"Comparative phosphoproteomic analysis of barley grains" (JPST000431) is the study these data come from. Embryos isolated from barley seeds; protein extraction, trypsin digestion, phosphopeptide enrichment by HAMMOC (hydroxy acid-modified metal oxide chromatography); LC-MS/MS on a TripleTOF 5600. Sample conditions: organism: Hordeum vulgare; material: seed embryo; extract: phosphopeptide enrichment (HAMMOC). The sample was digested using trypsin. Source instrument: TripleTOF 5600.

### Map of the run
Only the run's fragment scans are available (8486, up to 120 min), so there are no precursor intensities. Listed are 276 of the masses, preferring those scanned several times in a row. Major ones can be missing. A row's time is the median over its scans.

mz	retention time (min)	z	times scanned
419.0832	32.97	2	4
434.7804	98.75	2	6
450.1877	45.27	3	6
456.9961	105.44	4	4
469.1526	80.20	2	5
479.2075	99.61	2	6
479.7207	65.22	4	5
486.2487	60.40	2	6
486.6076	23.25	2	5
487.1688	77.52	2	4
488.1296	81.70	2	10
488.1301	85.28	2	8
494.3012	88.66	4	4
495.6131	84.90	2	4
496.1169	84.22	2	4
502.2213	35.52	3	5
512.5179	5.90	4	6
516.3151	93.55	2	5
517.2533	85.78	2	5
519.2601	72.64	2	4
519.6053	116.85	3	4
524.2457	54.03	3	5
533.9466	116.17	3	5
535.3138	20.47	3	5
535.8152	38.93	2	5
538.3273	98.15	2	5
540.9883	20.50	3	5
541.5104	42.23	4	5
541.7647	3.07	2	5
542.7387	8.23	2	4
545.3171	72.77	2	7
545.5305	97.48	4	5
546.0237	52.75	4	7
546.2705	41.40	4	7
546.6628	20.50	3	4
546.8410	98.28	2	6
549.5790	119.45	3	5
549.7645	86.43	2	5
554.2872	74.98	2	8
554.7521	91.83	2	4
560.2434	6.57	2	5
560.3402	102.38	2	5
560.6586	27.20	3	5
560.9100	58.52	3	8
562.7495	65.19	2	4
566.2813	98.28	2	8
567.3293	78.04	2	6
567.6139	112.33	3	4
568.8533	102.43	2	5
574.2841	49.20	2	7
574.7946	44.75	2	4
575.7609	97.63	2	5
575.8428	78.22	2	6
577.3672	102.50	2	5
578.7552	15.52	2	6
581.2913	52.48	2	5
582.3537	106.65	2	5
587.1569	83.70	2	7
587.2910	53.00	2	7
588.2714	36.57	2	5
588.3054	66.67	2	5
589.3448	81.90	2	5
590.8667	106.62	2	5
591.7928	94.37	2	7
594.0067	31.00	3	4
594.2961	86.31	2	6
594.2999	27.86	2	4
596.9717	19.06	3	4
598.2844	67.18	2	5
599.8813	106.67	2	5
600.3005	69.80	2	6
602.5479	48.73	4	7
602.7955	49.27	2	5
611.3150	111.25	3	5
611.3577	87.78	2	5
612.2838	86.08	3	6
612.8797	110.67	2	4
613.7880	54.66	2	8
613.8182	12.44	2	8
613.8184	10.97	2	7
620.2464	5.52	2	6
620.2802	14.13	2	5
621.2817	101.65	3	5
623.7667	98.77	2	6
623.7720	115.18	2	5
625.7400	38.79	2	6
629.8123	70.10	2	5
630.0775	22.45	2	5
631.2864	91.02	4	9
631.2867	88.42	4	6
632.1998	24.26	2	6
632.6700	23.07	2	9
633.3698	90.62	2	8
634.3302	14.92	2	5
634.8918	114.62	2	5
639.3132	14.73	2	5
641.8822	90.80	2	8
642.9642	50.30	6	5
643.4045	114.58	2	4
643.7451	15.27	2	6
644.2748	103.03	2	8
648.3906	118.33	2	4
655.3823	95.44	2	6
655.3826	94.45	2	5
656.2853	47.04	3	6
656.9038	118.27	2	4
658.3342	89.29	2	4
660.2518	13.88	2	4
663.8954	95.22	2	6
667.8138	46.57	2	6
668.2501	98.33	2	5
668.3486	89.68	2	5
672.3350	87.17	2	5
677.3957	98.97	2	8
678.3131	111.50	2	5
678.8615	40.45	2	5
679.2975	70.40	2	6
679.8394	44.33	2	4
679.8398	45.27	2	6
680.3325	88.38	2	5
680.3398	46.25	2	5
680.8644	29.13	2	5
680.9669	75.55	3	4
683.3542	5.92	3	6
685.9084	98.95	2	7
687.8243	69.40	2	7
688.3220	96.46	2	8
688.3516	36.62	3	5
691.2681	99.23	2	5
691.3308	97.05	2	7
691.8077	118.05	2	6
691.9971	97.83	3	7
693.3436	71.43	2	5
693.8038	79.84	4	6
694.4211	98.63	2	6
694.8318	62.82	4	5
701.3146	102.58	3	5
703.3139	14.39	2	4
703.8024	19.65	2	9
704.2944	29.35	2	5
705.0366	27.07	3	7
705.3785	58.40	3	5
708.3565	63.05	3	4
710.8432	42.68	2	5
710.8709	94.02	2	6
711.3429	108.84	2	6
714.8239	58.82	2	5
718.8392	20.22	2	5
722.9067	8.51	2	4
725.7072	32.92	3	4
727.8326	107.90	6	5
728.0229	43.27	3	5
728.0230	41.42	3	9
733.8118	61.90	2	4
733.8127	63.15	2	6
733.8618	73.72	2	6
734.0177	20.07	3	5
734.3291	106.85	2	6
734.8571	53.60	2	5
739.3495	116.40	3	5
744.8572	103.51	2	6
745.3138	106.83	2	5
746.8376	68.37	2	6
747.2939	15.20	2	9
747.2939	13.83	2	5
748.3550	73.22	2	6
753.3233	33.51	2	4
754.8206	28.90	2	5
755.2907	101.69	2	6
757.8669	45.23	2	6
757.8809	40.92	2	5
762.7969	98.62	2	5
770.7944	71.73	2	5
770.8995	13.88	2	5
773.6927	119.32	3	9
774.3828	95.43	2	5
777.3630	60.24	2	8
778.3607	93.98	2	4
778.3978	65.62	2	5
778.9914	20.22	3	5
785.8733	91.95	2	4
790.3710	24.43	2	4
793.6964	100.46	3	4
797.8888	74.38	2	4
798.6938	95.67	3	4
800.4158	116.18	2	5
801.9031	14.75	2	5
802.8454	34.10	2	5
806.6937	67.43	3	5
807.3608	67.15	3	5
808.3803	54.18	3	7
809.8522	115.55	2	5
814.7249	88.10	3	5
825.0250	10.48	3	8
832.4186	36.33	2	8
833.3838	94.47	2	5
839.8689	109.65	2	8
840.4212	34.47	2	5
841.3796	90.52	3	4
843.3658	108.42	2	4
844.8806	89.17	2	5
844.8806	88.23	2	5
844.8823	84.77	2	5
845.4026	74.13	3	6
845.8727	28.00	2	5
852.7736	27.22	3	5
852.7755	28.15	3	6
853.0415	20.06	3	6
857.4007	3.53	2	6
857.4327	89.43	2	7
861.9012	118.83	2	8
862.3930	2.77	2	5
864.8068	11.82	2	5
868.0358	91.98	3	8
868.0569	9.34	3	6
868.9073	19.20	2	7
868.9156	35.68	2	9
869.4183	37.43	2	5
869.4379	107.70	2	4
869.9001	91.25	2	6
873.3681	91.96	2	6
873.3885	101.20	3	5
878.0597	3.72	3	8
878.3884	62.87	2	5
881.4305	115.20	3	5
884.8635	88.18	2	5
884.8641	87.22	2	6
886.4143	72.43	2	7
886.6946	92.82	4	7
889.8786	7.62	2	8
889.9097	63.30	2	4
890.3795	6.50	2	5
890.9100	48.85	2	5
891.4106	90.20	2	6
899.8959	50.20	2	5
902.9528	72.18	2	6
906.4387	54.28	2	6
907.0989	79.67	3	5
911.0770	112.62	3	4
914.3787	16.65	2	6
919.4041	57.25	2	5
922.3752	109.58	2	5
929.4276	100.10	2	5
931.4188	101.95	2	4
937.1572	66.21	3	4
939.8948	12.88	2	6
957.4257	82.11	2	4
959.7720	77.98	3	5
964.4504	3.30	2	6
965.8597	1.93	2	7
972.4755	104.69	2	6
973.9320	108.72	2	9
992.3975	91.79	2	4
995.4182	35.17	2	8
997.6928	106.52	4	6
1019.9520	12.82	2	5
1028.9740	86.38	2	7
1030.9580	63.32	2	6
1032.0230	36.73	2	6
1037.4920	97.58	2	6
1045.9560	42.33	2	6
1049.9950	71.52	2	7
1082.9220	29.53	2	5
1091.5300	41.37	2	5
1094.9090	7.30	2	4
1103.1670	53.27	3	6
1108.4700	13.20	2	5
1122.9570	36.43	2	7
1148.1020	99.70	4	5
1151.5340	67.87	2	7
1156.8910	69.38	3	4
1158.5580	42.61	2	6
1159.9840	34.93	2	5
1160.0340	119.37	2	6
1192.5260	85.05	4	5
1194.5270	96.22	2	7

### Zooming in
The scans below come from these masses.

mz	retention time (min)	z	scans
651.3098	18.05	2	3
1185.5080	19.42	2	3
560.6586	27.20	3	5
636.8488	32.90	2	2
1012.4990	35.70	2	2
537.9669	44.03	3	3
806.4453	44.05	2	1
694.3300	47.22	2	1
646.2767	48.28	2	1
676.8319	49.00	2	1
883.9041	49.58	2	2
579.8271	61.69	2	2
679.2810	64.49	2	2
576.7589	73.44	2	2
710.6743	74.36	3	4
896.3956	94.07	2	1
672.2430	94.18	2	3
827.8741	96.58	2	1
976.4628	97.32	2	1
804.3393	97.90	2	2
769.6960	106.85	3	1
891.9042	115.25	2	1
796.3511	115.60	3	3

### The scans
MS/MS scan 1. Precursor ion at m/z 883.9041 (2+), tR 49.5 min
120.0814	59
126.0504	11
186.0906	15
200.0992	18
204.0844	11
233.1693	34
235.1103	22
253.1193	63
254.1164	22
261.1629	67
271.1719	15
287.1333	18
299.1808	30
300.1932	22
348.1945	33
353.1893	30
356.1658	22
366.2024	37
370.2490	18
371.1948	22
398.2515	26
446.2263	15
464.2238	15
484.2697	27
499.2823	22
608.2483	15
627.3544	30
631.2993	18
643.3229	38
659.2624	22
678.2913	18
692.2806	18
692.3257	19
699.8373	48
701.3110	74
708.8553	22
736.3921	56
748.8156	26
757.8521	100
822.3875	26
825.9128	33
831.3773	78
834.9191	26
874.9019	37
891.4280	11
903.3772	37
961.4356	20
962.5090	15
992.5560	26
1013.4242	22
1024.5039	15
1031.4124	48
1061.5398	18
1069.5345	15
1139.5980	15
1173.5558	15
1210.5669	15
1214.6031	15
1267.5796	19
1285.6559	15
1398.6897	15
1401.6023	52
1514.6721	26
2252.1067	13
Labelled peaks: y2 at 253.1193, y3 at 366.2024, y7 at 736.3921, y9 at 992.5560, y10 at 1139.5980, b3 at 200.0992, b4 at 287.1333, b9 at 903.3772, b10 at 1031.4124, b12 2+ at 608.2483, b14 at 1401.6023, b14 2+ at 701.3110, b15 at 1514.6721, b15 2+ at 757.8521, b16 2+ at 831.3773, y2-H2O at 235.1103, y3-H2O at 348.1945, b10-H2O at 1013.4242, b15-H3PO4 2+ at 708.8553, b16-H2O 2+ at 822.3875, precursor-H3PO4 2+ at 834.9191, precursor-H2O 2+ at 874.9019, internal SVI at 300.1932, internal PSSV at 371.1948, Imm-F at 120.0814
Putative peptide: AGASS(+79.97)SSFKQPSSVIFS (confidence 50%) or AGASSS(+79.97)SFKQPSSVIFS (confidence 30%) or AGASSSS(+79.97)FKQPSSVIFS (confidence 15%)
These differ only in where the modification sits.

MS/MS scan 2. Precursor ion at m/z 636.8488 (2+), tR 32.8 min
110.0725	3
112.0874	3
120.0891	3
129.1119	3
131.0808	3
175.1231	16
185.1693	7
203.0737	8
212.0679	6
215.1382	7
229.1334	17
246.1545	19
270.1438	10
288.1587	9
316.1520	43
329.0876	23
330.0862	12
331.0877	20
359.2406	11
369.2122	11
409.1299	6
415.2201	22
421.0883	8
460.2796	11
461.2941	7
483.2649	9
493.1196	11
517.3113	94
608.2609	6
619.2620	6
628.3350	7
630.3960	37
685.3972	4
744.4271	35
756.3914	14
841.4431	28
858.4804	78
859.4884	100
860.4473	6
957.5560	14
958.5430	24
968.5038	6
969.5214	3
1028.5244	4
Labelled peaks: y2 at 246.1545, y3 at 359.2406, y5 at 517.3113, y6 at 630.3960, y8 at 858.4804, y9 at 957.5560, b3 at 316.1520, b4 at 415.2201, b7 at 756.3914, y2-NH3 at 229.1334, a3 at 288.1587, precursor-NH3 2+ at 628.3350, internal TI at 215.1382, Imm-R-NH3 at 112.0874
Putative peptide: SDLVNNLGTIAR (confidence 99%)

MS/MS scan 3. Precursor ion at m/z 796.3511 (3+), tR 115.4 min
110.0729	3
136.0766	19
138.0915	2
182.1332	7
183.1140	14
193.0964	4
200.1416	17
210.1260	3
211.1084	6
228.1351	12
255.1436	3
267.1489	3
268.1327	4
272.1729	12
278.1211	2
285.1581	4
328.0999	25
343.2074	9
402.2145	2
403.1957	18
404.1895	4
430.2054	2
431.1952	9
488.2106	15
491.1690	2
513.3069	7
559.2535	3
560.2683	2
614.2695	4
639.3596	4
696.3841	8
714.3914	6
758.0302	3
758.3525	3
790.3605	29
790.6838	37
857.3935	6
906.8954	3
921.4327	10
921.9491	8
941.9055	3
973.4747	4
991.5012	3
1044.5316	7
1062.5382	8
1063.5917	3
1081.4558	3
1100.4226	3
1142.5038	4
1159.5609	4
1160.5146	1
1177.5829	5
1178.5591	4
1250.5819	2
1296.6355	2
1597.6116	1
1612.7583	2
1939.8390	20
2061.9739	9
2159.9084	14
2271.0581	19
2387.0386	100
Labelled peaks: y2 at 272.1729, y3 at 343.2074, y5 at 513.3069, y8 at 714.3914, y11 at 991.5012, y12 at 1062.5382, y13 at 1177.5829, y20 2+ at 941.9055, y21 at 1939.8390, y23 at 2159.9084, b2 at 228.1351, b3 at 285.1581, y2-NH3 at 255.1436, y7-H2O at 639.3596, y8-H2O at 696.3841, y11-H2O at 973.4747, y12-H2O at 1044.5316, y13-H2O at 1159.5609, y18-H2O at 1612.7583, y19-H3PO4 2+ at 857.3935, y21-H3PO4 2+ at 921.4327, y23-H3PO4 at 2061.9739, b2-H2O at 210.1260, b2-NH3 at 211.1084, b3-H2O at 267.1489, b3-NH3 at 268.1327, b4-H2O at 430.2054, b4-NH3 at 431.1952, b5-NH3 at 488.2106, b6-NH3 at 559.2535, b13-H3PO4 2+ at 614.2695, a2 at 200.1416, precursor-H2O 3+ at 790.3605, precursor-NH3 3+ at 790.6838, precursor at 2387.0386, Imm-H at 110.0729, Imm-Y at 136.0766
Putative peptide: QVGYGAT(+79.97)GTGTHDAGGYGGSGIAPR (confidence 35%) or QVGYGATGT(+79.97)GTHDAGGYGGSGIAPR (confidence 30%) or QVGYGATGTGT(+79.97)HDAGGYGGSGIAPR (confidence 25%) or QVGYGATGTGTHDAGGYGGS(+79.97)GIAPR (confidence 5%)
These differ only in where the modification sits.

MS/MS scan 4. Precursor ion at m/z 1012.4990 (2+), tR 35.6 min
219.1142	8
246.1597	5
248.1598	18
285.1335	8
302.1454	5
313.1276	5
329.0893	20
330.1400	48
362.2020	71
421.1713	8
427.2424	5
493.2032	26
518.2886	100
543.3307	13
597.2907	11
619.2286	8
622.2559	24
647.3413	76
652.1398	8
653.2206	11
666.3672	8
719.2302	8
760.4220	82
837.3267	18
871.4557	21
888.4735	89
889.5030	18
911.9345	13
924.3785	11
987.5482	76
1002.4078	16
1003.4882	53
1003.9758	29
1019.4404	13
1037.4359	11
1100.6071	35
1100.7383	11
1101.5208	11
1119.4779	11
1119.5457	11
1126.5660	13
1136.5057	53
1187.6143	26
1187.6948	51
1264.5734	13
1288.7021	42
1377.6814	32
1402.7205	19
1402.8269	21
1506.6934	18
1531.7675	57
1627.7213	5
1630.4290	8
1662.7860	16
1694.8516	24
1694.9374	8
Labelled peaks: y2 at 248.1598, y3 at 362.2020, y5 at 518.2886, y6 at 647.3413, y7 at 760.4220, y8 at 888.4735, y9 at 987.5482, y12 at 1288.7021, y14 at 1531.7675, y15 at 1694.8516, b3 at 330.1400, b4 at 493.2032, b5 at 622.2559, b7 at 837.3267, b8 at 924.3785, b9 at 1037.4359, b10 at 1136.5057, b11 at 1264.5734, b12 at 1377.6814, b13 at 1506.6934, b15 at 1662.7860, y8-NH3 at 871.4557, b9-H2O at 1019.4404, b10-NH3 at 1119.4779, a3 at 302.1454, precursor-H2O 2+ at 1003.4882, precursor-NH3 2+ at 1003.9758, internal QYE at 421.1713
Putative peptide: SNQYENTSLVQIEGVNTK (confidence 99%)

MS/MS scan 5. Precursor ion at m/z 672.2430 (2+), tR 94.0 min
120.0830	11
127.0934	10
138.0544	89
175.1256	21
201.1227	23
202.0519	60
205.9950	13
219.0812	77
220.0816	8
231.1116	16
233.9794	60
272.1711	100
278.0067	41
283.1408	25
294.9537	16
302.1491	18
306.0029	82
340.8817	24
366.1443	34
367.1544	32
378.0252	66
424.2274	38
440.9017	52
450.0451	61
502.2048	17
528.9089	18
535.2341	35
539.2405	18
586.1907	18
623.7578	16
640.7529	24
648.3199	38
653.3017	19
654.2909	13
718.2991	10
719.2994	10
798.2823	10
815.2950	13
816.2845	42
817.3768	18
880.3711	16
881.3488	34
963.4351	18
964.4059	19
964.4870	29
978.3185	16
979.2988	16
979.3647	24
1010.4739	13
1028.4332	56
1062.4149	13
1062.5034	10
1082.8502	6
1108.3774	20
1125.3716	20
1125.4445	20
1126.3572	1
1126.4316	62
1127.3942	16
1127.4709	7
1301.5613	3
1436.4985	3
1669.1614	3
Labelled peaks: y2 at 272.1711, b2 at 219.0812, b3 at 366.1443, y7-H3PO4 at 880.3711, y8-NH3 at 1108.3774, b3-CH4SO at 302.1491, Imm-F at 120.0830
Putative peptide: AM(+15.99)FYNDM(+15.99)S(+79.97)PR (confidence 90%)

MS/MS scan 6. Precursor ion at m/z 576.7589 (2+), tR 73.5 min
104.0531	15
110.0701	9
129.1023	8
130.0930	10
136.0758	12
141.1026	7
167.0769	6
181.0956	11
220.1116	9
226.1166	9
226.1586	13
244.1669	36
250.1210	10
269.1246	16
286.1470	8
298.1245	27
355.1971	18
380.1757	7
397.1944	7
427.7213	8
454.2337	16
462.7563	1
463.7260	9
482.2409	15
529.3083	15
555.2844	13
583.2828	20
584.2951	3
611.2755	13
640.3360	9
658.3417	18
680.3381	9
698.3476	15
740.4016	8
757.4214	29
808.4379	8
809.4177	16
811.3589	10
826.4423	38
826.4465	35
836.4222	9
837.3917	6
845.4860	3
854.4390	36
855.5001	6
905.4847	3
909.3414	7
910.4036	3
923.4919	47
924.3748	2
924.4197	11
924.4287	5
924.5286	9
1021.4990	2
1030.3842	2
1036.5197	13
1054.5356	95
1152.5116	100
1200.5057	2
Labelled peaks: y2 at 244.1669, y4 at 529.3083, y5 at 658.3417, y6 at 757.4214, y7 at 924.4197, b7 at 909.3414, y1-H2O at 129.1023, y3-H2O at 355.1971, y5-H2O at 640.3360, y6-NH3 at 740.4016, y7-H3PO4 at 826.4423, y8-H3PO4 at 923.4919, b3-H3PO4 at 298.1245, b4-H3PO4 at 397.1944, precursor at 1152.5116, Imm-M at 104.0531
Putative peptide: MPS(+79.97)VEREPK (confidence 99%)

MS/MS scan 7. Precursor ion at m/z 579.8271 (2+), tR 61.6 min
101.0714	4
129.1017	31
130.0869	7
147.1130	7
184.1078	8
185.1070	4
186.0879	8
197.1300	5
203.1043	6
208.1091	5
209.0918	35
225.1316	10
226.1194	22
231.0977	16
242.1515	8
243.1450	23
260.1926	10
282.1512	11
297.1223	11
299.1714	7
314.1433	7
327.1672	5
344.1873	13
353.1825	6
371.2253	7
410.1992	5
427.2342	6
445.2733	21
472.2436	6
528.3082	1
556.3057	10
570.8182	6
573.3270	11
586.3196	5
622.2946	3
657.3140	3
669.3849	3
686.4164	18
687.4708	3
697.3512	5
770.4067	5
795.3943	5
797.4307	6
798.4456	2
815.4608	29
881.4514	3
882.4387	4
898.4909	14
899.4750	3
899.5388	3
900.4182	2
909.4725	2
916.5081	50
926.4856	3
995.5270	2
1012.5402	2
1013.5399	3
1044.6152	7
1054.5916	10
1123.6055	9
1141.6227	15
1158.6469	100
Labelled peaks: y1 at 147.1130, y2 at 260.1926, y4 at 445.2733, y5 at 573.3270, y6 at 686.4164, y7 at 815.4608, y8 at 916.5081, y9 at 1044.6152, b2 at 243.1450, b3 at 344.1873, b5 at 586.3196, b8 at 899.4750, b9 at 1012.5402, y1-H2O at 129.1017, y1-NH3 at 130.0869, y3-NH3 at 371.2253, y5-NH3 at 556.3057, y6-NH3 at 669.3849, y7-NH3 at 798.4456, y8-H2O at 898.4909, b2-H2O at 225.1316, b2-NH3 at 226.1194, b3-NH3 at 327.1672, b6-NH3 at 697.3512, b8-H2O at 881.4514, b8-NH3 at 882.4387, b9-NH3 at 995.5270, precursor-H2O 2+ at 570.8182, precursor at 1158.6469, internal QG at 186.0879, internal TE-CO at 203.1043, internal TE at 231.0977, internal LQ at 242.1515, internal LQG at 299.1714, internal QGQ at 314.1433, Imm-Q at 101.0714
Putative peptide: NKTELQGQLK (confidence 99%)

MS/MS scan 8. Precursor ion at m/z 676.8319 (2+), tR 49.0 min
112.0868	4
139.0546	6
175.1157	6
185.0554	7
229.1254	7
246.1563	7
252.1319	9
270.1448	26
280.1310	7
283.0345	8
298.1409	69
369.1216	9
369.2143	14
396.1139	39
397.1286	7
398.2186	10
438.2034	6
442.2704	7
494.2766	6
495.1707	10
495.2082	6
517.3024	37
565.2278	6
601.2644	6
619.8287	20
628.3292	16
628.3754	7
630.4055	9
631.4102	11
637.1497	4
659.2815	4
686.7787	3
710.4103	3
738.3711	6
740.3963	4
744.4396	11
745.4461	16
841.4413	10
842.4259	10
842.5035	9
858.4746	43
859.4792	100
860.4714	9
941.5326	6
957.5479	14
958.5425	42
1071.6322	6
Relative to scan 2, this peptide measures about 79.97 Da heavier. Shared peaks include that scan's y2, y5, y6, y8 and y9. Moved by the same mass: that scan's b3 to 396.1139.
Labelled peaks: y1 at 175.1157, y2 at 246.1563, y5 at 517.3024, y6 at 630.4055, y7 at 744.4396, y8 at 858.4746, y9 at 957.5479, b2 at 283.0345, b3 at 396.1139, y2-NH3 at 229.1254, y4-H2O at 442.2704, y8-NH3 at 841.4413, b2-H3PO4 at 185.0554, b3-H3PO4 at 298.1409, b7-H3PO4 at 738.3711, Imm-R-NH3 at 112.0868
Putative peptide: S(+79.97)DLVNNLGTIAR (confidence 99%)

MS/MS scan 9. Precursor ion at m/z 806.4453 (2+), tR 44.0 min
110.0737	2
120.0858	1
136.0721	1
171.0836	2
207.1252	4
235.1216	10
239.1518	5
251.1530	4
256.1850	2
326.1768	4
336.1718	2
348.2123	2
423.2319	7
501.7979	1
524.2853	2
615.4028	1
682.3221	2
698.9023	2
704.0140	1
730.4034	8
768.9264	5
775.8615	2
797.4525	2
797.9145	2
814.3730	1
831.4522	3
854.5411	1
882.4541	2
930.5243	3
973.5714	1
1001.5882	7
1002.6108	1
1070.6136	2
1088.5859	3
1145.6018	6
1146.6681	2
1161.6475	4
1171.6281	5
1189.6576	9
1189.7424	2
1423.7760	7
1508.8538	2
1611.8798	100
Labelled peaks: y3 at 326.1768, y4 at 423.2319, y5 at 524.2853, y9 at 882.4541, b5 at 615.4028, b8 at 930.5243, b9 at 1001.5882, b11 at 1189.6576, b13 at 1423.7760, b14 2+ at 768.9264, b2-NH3 at 239.1518, b10-H2O at 1070.6136, b11-H2O at 1171.6281, precursor-H2O 2+ at 797.4525, precursor at 1611.8798, Imm-H at 110.0737
Putative peptide: VRIFVDTVASTPHIG (confidence 99%)

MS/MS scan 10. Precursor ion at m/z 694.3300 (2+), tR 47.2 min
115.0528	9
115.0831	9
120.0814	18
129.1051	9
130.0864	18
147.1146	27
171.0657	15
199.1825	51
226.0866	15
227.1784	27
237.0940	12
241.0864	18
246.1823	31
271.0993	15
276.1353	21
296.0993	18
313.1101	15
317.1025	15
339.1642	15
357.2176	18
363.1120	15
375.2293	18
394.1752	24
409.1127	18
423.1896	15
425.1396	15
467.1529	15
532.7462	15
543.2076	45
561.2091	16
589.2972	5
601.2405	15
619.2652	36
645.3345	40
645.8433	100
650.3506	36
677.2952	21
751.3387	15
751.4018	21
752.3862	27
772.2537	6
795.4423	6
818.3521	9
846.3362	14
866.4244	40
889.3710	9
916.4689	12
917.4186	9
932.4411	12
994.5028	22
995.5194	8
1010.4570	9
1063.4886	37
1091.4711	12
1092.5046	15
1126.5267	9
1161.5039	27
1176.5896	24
Labelled peaks: y1 at 147.1146, y2 at 246.1823, y3 at 375.2293, y5 at 650.3506, y6 at 751.4018, y7 at 866.4244, y8 at 994.5028, y9 at 1161.5039, b2 at 227.1784, b3 at 394.1752, y1-NH3 at 130.0864, y3-H2O at 357.2176, y9-H3PO4 at 1063.4886, y10-H3PO4 at 1176.5896, b5-H2O at 619.2652, a2 at 199.1825, precursor-H3PO4 2+ at 645.3345, internal FQ at 276.1353, Imm-F at 120.0814
Putative peptide: LLS(+79.97)QDTFQEVK (confidence 99%)

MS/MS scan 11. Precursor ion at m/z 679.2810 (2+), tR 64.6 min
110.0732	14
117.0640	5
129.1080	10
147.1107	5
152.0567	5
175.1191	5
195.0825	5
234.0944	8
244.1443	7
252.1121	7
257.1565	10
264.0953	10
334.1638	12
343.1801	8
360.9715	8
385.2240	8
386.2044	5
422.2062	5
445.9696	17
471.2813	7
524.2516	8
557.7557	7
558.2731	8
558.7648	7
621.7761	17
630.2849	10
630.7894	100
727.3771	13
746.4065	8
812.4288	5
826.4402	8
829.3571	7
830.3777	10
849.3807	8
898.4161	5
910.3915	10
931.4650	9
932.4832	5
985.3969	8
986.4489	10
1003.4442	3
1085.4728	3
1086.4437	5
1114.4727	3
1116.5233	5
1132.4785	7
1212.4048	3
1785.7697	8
Labelled peaks: none made
Putative peptide: no peptide assigned

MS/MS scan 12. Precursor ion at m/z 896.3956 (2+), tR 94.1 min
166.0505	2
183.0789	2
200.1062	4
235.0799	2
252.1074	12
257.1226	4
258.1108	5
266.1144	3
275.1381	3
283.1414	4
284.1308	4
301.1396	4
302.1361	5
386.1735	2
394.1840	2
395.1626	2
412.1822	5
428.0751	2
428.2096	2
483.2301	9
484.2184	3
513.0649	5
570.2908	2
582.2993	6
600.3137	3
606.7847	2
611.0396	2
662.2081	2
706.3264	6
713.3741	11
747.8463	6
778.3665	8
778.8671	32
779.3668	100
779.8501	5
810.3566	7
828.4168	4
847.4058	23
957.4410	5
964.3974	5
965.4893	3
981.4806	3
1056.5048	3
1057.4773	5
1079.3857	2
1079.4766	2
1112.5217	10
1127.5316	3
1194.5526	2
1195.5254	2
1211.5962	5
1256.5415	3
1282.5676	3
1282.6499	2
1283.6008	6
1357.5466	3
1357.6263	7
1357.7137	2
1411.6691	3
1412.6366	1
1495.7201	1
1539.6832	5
Labelled peaks: y6 at 713.3741, y8 2+ at 483.2301, y9 at 1112.5217, y10 at 1211.5962, y11 at 1282.6499, y12 at 1411.6691, y12 2+ at 706.3264, b2 at 200.1062, b8 at 964.3974, y10-NH3 at 1194.5526, y13-H3PO4 2+ at 747.8463, b2-NH3 at 183.0789, b3-H3PO4 at 283.1414, b4-H3PO4 at 412.1822, b6-H3PO4 at 582.2993, precursor-H3PO4 2+ at 847.4058
Putative peptide: AQT(+79.97)EAVFHDGPQQQR (confidence 99%)

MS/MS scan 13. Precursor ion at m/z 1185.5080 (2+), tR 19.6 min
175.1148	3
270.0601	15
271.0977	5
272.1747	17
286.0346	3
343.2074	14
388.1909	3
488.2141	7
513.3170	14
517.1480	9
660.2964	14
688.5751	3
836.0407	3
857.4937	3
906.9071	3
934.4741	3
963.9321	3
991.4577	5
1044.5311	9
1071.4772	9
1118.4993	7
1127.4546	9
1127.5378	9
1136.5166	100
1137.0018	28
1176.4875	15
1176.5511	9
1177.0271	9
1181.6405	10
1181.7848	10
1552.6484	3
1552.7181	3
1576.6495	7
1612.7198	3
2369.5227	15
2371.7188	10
Labelled peaks: y2 at 272.1747, y3 at 343.2074, y5 at 513.3170, y11 at 1071.4772, y16 at 1552.6484, b5 at 488.2141, b7 at 660.2964, b17 at 1576.6495, y12-H3PO4 at 1044.5311, y18-H3PO4 at 1612.7198, precursor-H3PO4 2+ at 1136.5166, precursor-H2O 2+ at 1176.4875
Putative peptide: (-17.03)-QVGYGATGTGTHDAGGYGGS(+79.97)GIAPR (confidence 85%)

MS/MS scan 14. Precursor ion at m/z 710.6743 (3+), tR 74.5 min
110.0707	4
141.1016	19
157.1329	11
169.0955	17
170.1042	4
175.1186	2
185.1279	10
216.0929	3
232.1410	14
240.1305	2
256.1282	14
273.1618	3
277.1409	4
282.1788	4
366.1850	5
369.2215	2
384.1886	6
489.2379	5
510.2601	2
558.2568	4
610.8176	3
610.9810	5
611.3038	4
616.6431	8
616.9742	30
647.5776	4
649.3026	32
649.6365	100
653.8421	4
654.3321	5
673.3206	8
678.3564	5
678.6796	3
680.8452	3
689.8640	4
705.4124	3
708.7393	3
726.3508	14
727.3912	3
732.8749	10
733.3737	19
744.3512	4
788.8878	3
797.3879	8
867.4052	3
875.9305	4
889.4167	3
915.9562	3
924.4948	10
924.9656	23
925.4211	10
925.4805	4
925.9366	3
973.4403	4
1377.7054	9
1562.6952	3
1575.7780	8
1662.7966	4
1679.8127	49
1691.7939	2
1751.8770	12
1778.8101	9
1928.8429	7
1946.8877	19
Labelled peaks: y1 at 175.1186, y2 at 232.1410, y4 at 489.2379, y14 at 1562.6952, y18 2+ at 973.4403, b2 at 185.1279, b3 at 282.1788, b13 2+ at 653.8421, y5-H3PO4 at 558.2568, y7-H3PO4 at 726.3508, y9-H3PO4 2+ at 510.2601, y16-H3PO4 at 1679.8127, y17-H3PO4 2+ at 875.9305, y18-NH3 at 1928.8429, a2 at 157.1329, internal APA at 240.1305, internal PAS at 256.1282, Imm-H at 110.0707
Putative peptide: IAPASQSASSLHRPAS(+79.97)QEGR (confidence 98%)

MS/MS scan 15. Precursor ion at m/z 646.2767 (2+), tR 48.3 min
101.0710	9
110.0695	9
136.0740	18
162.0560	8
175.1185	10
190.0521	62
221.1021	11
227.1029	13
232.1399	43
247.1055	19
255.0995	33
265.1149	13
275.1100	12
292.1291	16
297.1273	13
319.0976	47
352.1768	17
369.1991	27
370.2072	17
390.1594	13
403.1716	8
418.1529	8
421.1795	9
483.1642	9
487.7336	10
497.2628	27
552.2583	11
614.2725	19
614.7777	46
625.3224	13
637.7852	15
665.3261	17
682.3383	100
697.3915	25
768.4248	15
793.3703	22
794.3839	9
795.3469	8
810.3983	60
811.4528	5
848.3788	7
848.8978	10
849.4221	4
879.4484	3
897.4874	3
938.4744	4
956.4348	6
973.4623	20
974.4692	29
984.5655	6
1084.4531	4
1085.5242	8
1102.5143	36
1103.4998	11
Labelled peaks: y1 at 175.1185, y2 at 232.1399, y3 at 369.1991, y4 at 497.2628, y5 at 625.3224, y6 at 682.3383, y7 at 810.3983, y8 at 973.4623, y9 at 1102.5143, b1 at 190.0521, b2 at 319.0976, y3-NH3 at 352.1768, y7-NH3 at 793.3703, y8-NH3 at 956.4348, b2-CH4SO at 255.0995, a1 at 162.0560, internal YQ at 292.1291, Imm-Q at 101.0710, Imm-H at 110.0695, Imm-Y at 136.0740
Putative peptide: (+42.01)-M(+15.99)EYQGQQHGR (confidence 99%)

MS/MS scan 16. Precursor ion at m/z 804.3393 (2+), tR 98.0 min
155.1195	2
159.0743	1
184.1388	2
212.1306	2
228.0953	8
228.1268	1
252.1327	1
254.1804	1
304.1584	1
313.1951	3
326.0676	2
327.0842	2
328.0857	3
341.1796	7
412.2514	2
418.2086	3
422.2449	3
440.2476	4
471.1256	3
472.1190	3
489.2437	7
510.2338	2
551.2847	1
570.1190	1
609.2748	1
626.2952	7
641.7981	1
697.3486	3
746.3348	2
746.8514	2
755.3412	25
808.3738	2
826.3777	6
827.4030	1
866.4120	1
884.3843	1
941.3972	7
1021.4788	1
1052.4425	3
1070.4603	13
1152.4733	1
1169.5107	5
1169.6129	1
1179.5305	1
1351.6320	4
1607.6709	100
Labelled peaks: y2 at 304.1584, y3 at 418.2086, y4 at 489.2437, y5 at 626.2952, y6 at 697.3486, y7 at 826.3777, y8 at 941.3972, y9 at 1070.4603, y10 at 1169.5107, y11 2+ at 641.7981, b2 at 159.0743, b3 at 326.0676, y5-NH3 at 609.2748, y7-H2O at 808.3738, y9-H2O at 1052.4425, y10-NH3 at 1152.4733, y12-H3PO4 at 1351.6320, b3-H3PO4 at 228.0953, b4-H3PO4 at 341.1796, b5-H3PO4 at 440.2476, b9-H3PO4 at 884.3843, b10-H3PO4 at 1021.4788, precursor-H3PO4 2+ at 755.3412
Putative peptide: TGS(+79.97)LVEDEAHANER (confidence 95%)

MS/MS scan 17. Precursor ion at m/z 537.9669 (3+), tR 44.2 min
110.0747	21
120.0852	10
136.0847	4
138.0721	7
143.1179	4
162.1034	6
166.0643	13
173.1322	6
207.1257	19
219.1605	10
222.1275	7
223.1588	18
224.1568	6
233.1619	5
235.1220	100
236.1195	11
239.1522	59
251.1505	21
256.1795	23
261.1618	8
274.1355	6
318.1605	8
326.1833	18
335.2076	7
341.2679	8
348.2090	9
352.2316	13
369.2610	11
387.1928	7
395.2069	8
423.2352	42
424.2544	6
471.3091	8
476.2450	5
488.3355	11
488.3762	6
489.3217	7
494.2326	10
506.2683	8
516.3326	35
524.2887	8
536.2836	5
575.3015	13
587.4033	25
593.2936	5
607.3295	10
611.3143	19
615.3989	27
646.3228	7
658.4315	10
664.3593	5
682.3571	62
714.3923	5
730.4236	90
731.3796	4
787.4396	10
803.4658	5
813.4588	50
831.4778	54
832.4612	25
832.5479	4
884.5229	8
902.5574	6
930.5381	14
Same neutral mass as scan 9, in a different charge state and at about the same time. The peaks in common include scan 9's b5, b8, y3, y4 and y5.
Labelled peaks: y3 at 326.1833, y4 at 423.2352, y5 at 524.2887, y6 at 611.3143, y7 at 682.3571, b2 at 256.1795, b3 at 369.2610, b4 at 516.3326, b5 at 615.3989, b6 at 730.4236, b7 at 831.4778, b8 at 930.5381, y5-H2O at 506.2683, y6-H2O at 593.2936, b2-NH3 at 239.1522, b3-NH3 at 352.2316, b7-H2O at 813.4588, a3 at 341.2679, a4 at 488.3355, a5 at 587.4033, internal HI at 251.1505, internal IF at 261.1618
Putative peptide: VRIFVDTVASTPHIG (confidence 99%)

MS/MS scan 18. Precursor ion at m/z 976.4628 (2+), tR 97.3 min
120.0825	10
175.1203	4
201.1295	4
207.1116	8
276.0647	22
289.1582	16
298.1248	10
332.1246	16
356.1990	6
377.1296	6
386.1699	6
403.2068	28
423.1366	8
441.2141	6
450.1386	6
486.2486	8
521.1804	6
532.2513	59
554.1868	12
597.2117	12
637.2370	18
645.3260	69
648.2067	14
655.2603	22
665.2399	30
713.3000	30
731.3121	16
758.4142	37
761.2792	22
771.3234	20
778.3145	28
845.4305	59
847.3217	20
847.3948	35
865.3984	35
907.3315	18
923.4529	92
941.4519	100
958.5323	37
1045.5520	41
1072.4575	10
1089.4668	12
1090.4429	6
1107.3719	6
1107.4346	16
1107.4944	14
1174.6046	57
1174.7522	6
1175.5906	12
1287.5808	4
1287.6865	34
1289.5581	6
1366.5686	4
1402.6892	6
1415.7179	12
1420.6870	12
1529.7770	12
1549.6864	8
Labelled peaks: y1 at 175.1203, y2 at 289.1582, y3 at 403.2068, y4 at 532.2513, y5 at 645.3260, y6 at 758.4142, y8 at 958.5323, y9 at 1045.5520, y10 at 1174.6046, y11 at 1287.6865, y13 at 1529.7770, b2 at 276.0647, b3 at 423.1366, b5 at 665.2399, b6 at 778.3145, b9 at 1107.4944, b12 at 1420.6870, b5-NH3 at 648.2067, b6-NH3 at 761.2792, b9-H2O at 1089.4668, b9-NH3 at 1090.4429, b11-H2O at 1289.5581, b12-H2O at 1402.6892, a5 at 637.2370, Imm-F at 120.0825
Putative peptide: DC(+57.02)FNQIESLSLLENNR (confidence 99%)

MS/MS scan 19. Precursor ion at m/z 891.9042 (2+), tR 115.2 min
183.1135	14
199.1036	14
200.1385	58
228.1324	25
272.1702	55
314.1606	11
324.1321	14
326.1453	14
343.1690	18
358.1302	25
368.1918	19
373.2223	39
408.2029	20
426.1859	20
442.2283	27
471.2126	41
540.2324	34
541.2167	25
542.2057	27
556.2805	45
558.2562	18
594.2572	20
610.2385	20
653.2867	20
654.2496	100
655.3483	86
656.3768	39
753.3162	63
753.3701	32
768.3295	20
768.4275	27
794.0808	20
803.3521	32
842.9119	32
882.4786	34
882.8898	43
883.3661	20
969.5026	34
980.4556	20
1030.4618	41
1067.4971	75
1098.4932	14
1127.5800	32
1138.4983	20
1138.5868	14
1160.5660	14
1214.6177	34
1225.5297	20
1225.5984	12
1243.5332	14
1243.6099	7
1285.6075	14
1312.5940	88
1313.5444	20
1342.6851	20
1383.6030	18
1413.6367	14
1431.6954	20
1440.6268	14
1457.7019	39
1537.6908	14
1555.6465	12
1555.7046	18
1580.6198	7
Labelled peaks: y2 at 272.1702, y5 at 654.2496, y6 at 753.3162, y8 at 980.4556, y9 at 1067.4971, y10 at 1138.4983, y11 at 1225.5297, y12 at 1312.5940, y13 at 1383.6030, y14 at 1440.6268, y15 at 1555.6465, b2 at 228.1324, b5 at 471.2126, b6 at 558.2562, b9 at 803.3521, b11 at 1030.4618, b13 at 1243.6099, y5-H3PO4 at 556.2805, y6-H3PO4 at 655.3483, y7-H3PO4 at 768.4275, y8-H3PO4 at 882.4786, y9-H3PO4 at 969.5026, y11-H3PO4 at 1127.5800, y12-H3PO4 at 1214.6177, y14-H3PO4 at 1342.6851, y15-H3PO4 at 1457.7019, y15-H2O at 1537.6908, b6-H2O at 540.2324, b6-NH3 at 541.2167, b13-H2O at 1225.5984, b15-H3PO4 at 1413.6367, a2 at 200.1385, precursor-H3PO4 2+ at 842.9119, precursor-H2O 2+ at 882.8898
Putative peptide: NIDGASSASNIVNST(+79.97)PR (confidence 75%) or NIDGASSASNIVNS(+79.97)TPR (confidence 25%)
These differ only in where the modification sits.

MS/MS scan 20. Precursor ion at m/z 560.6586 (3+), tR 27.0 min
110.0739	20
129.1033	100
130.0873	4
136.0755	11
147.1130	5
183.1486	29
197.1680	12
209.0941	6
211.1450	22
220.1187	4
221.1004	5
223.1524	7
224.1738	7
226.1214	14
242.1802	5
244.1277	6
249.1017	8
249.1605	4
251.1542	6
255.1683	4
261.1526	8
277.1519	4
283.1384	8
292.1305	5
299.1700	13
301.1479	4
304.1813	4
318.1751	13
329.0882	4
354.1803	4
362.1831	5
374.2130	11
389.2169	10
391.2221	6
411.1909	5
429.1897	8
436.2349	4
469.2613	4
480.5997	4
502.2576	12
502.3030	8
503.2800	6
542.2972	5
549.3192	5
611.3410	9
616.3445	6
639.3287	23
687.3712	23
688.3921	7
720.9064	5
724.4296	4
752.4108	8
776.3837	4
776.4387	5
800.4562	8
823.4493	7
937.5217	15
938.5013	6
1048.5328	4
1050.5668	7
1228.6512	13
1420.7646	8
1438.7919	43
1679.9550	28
Labelled peaks: y1 at 147.1130, y2 at 261.1526, y3 at 318.1751, y4 at 389.2169, y5 at 502.3030, y6 at 616.3445, y7 at 687.3712, y8 at 800.4562, y9 at 937.5217, y9 2+ at 469.2613, y11 at 1228.6512, y13 at 1438.7919, y14 2+ at 776.4387, y1-H2O at 129.1033, y1-NH3 at 130.0873, y2-NH3 at 244.1277, y3-NH3 at 301.1479, y10-NH3 at 1048.5328, b2-H2O at 224.1738, precursor at 1679.9550, internal IAN at 299.1700, internal YQH at 429.1897, internal PLYQH at 639.3287, internal PLYQHI at 752.4108, Imm-H at 110.0739, Imm-Y at 136.0755
Putative peptide: KIPLYQHIANLAGNK (confidence 99%)

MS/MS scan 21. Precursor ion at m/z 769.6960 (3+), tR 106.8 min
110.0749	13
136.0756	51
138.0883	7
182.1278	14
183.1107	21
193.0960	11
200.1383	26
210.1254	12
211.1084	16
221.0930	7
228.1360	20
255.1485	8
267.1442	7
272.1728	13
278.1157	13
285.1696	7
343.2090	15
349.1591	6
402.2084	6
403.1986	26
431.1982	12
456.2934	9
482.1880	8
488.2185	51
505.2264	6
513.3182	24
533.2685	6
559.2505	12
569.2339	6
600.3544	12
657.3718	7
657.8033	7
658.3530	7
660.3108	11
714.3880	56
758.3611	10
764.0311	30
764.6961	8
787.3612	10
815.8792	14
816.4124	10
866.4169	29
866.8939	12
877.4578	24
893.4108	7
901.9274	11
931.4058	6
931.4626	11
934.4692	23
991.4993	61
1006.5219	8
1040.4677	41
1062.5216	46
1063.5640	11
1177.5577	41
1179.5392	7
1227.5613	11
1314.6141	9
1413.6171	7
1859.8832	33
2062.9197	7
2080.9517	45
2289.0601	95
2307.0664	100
Compared with scan 13, the neutral mass is about 62.94 Da lighter. Shared peaks include scan 13's y2, y3 and y5.
Labelled peaks: y2 at 272.1728, y3 at 343.2090, y4 at 456.2934, y5 at 513.3182, y6 at 600.3544, y7 at 657.3718, y8 at 714.3880, y9 at 877.4578, y10 at 934.4692, y11 at 991.4993, y12 at 1062.5216, y13 at 1177.5577, y14 at 1314.6141, y14 2+ at 657.8033, y17 2+ at 787.3612, y18 2+ at 815.8792, y19 2+ at 866.4169, y20 2+ at 901.9274, y21 at 1859.8832, y23 2+ at 1040.4677, b2 at 228.1360, y2-NH3 at 255.1485, y20-NH3 2+ at 893.4108, y23-NH3 at 2062.9197, b2-H2O at 210.1254, b2-NH3 at 211.1084, b3-H2O at 267.1442, b4-NH3 at 431.1982, b5-NH3 at 488.2185, b6-NH3 at 559.2505, b7-NH3 at 660.3108, b13-H2O at 1227.5613, b16-NH3 at 1413.6171, a2 at 200.1383, precursor-NH3 3+ at 764.0311, precursor at 2307.0664, internal GY-CO at 193.0960, internal GY at 221.0930, internal GYG at 278.1157, Imm-Y at 136.0756
Putative peptide: QVGYGATGTGTHDAGGYGGSGIAPR (confidence 99%)

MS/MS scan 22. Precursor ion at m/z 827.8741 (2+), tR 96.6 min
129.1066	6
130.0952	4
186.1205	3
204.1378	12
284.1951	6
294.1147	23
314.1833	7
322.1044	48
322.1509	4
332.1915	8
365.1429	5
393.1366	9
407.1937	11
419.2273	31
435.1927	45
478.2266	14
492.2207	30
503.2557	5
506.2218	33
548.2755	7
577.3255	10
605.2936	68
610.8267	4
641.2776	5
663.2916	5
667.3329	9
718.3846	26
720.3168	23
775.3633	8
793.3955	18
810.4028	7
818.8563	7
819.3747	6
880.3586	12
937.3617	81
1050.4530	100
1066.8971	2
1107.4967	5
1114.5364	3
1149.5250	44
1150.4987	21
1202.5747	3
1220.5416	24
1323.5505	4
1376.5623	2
Labelled peaks: y2 at 204.1378, y3 at 332.1915, y4 at 419.2273, y5 at 548.2755, y6 at 663.2916, y7 at 720.3168, y8 at 880.3586, y9 at 937.3617, y10 at 1050.4530, y11 at 1149.5250, y12 at 1220.5416, y13 2+ at 667.3329, b3 at 322.1044, b4 at 435.1927, b5 at 506.2218, b6 at 605.2936, b7 at 718.3846, b11 at 1107.4967, b13 at 1323.5505, y3-H2O at 314.1833, a3 at 294.1147, a4 at 407.1937, precursor-H2O 2+ at 818.8563, precursor-NH3 2+ at 819.3747, internal GIL at 284.1951
Putative peptide: C(+47.98)GILAVLGC(+57.02)GDESQGK (confidence 85%)

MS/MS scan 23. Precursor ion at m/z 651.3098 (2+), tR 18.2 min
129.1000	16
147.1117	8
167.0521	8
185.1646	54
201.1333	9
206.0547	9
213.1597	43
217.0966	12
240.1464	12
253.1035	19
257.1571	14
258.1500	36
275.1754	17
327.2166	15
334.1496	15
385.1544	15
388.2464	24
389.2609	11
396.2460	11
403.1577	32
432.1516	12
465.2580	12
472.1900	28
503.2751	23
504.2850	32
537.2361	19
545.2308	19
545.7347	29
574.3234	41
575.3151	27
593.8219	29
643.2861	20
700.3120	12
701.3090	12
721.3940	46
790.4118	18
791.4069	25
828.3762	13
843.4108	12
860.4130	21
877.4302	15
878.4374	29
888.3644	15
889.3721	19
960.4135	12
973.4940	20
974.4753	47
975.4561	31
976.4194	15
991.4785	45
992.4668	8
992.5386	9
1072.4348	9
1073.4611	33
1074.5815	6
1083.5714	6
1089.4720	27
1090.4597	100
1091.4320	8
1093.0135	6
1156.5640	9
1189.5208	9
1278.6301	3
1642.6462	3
Labelled peaks: y1 at 147.1117, y2 at 275.1754, y4 at 503.2751, y5 at 574.3234, y6 at 721.3940, y9 at 1089.4720, y9 2+ at 545.2308, b2 at 213.1597, y2-NH3 at 258.1500, y7-H3PO4 at 790.4118, y8-H3PO4 at 877.4302, y9-H3PO4 at 991.4785, y9-NH3 at 1072.4348, a2 at 185.1646
Putative peptide: LVNSS(+79.97)FADLQK (confidence 75%) or LVNS(+79.97)SFADLQK (confidence 25%)
These differ only in where the modification sits.

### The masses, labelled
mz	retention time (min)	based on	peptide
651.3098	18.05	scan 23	LVNSS(+79.97)FADLQK (site uncertain)
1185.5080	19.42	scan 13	(-17.03)-QVGYGATGTGTHDAGGYGGS(+79.97)GIAPR
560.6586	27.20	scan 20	KIPLYQHIANLAGNK
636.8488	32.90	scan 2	SDLVNNLGTIAR
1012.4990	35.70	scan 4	SNQYENTSLVQIEGVNTK
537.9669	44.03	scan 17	VRIFVDTVASTPHIG
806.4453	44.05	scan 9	VRIFVDTVASTPHIG
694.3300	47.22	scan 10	LLS(+79.97)QDTFQEVK
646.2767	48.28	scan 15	(+42.01)-M(+15.99)EYQGQQHGR
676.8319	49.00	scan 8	S(+79.97)DLVNNLGTIAR
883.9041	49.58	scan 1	AGASS(+79.97)SSFKQPSSVIFS (site uncertain)
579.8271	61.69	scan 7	NKTELQGQLK
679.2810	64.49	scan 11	no label
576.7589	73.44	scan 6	MPS(+79.97)VEREPK
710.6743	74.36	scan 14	IAPASQSASSLHRPAS(+79.97)QEGR
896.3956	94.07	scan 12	AQT(+79.97)EAVFHDGPQQQR
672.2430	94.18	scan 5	AM(+15.99)FYNDM(+15.99)S(+79.97)PR
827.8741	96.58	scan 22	C(+47.98)GILAVLGC(+57.02)GDESQGK
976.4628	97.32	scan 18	DC(+57.02)FNQIESLSLLENNR
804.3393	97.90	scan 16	TGS(+79.97)LVEDEAHANER
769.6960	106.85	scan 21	QVGYGATGTGTHDAGGYGGSGIAPR
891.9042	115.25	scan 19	NIDGASSASNIVNST(+79.97)PR (site uncertain)
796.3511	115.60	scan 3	QVGYGAT(+79.97)GTGTHDAGGYGGSGIAPR (site uncertain)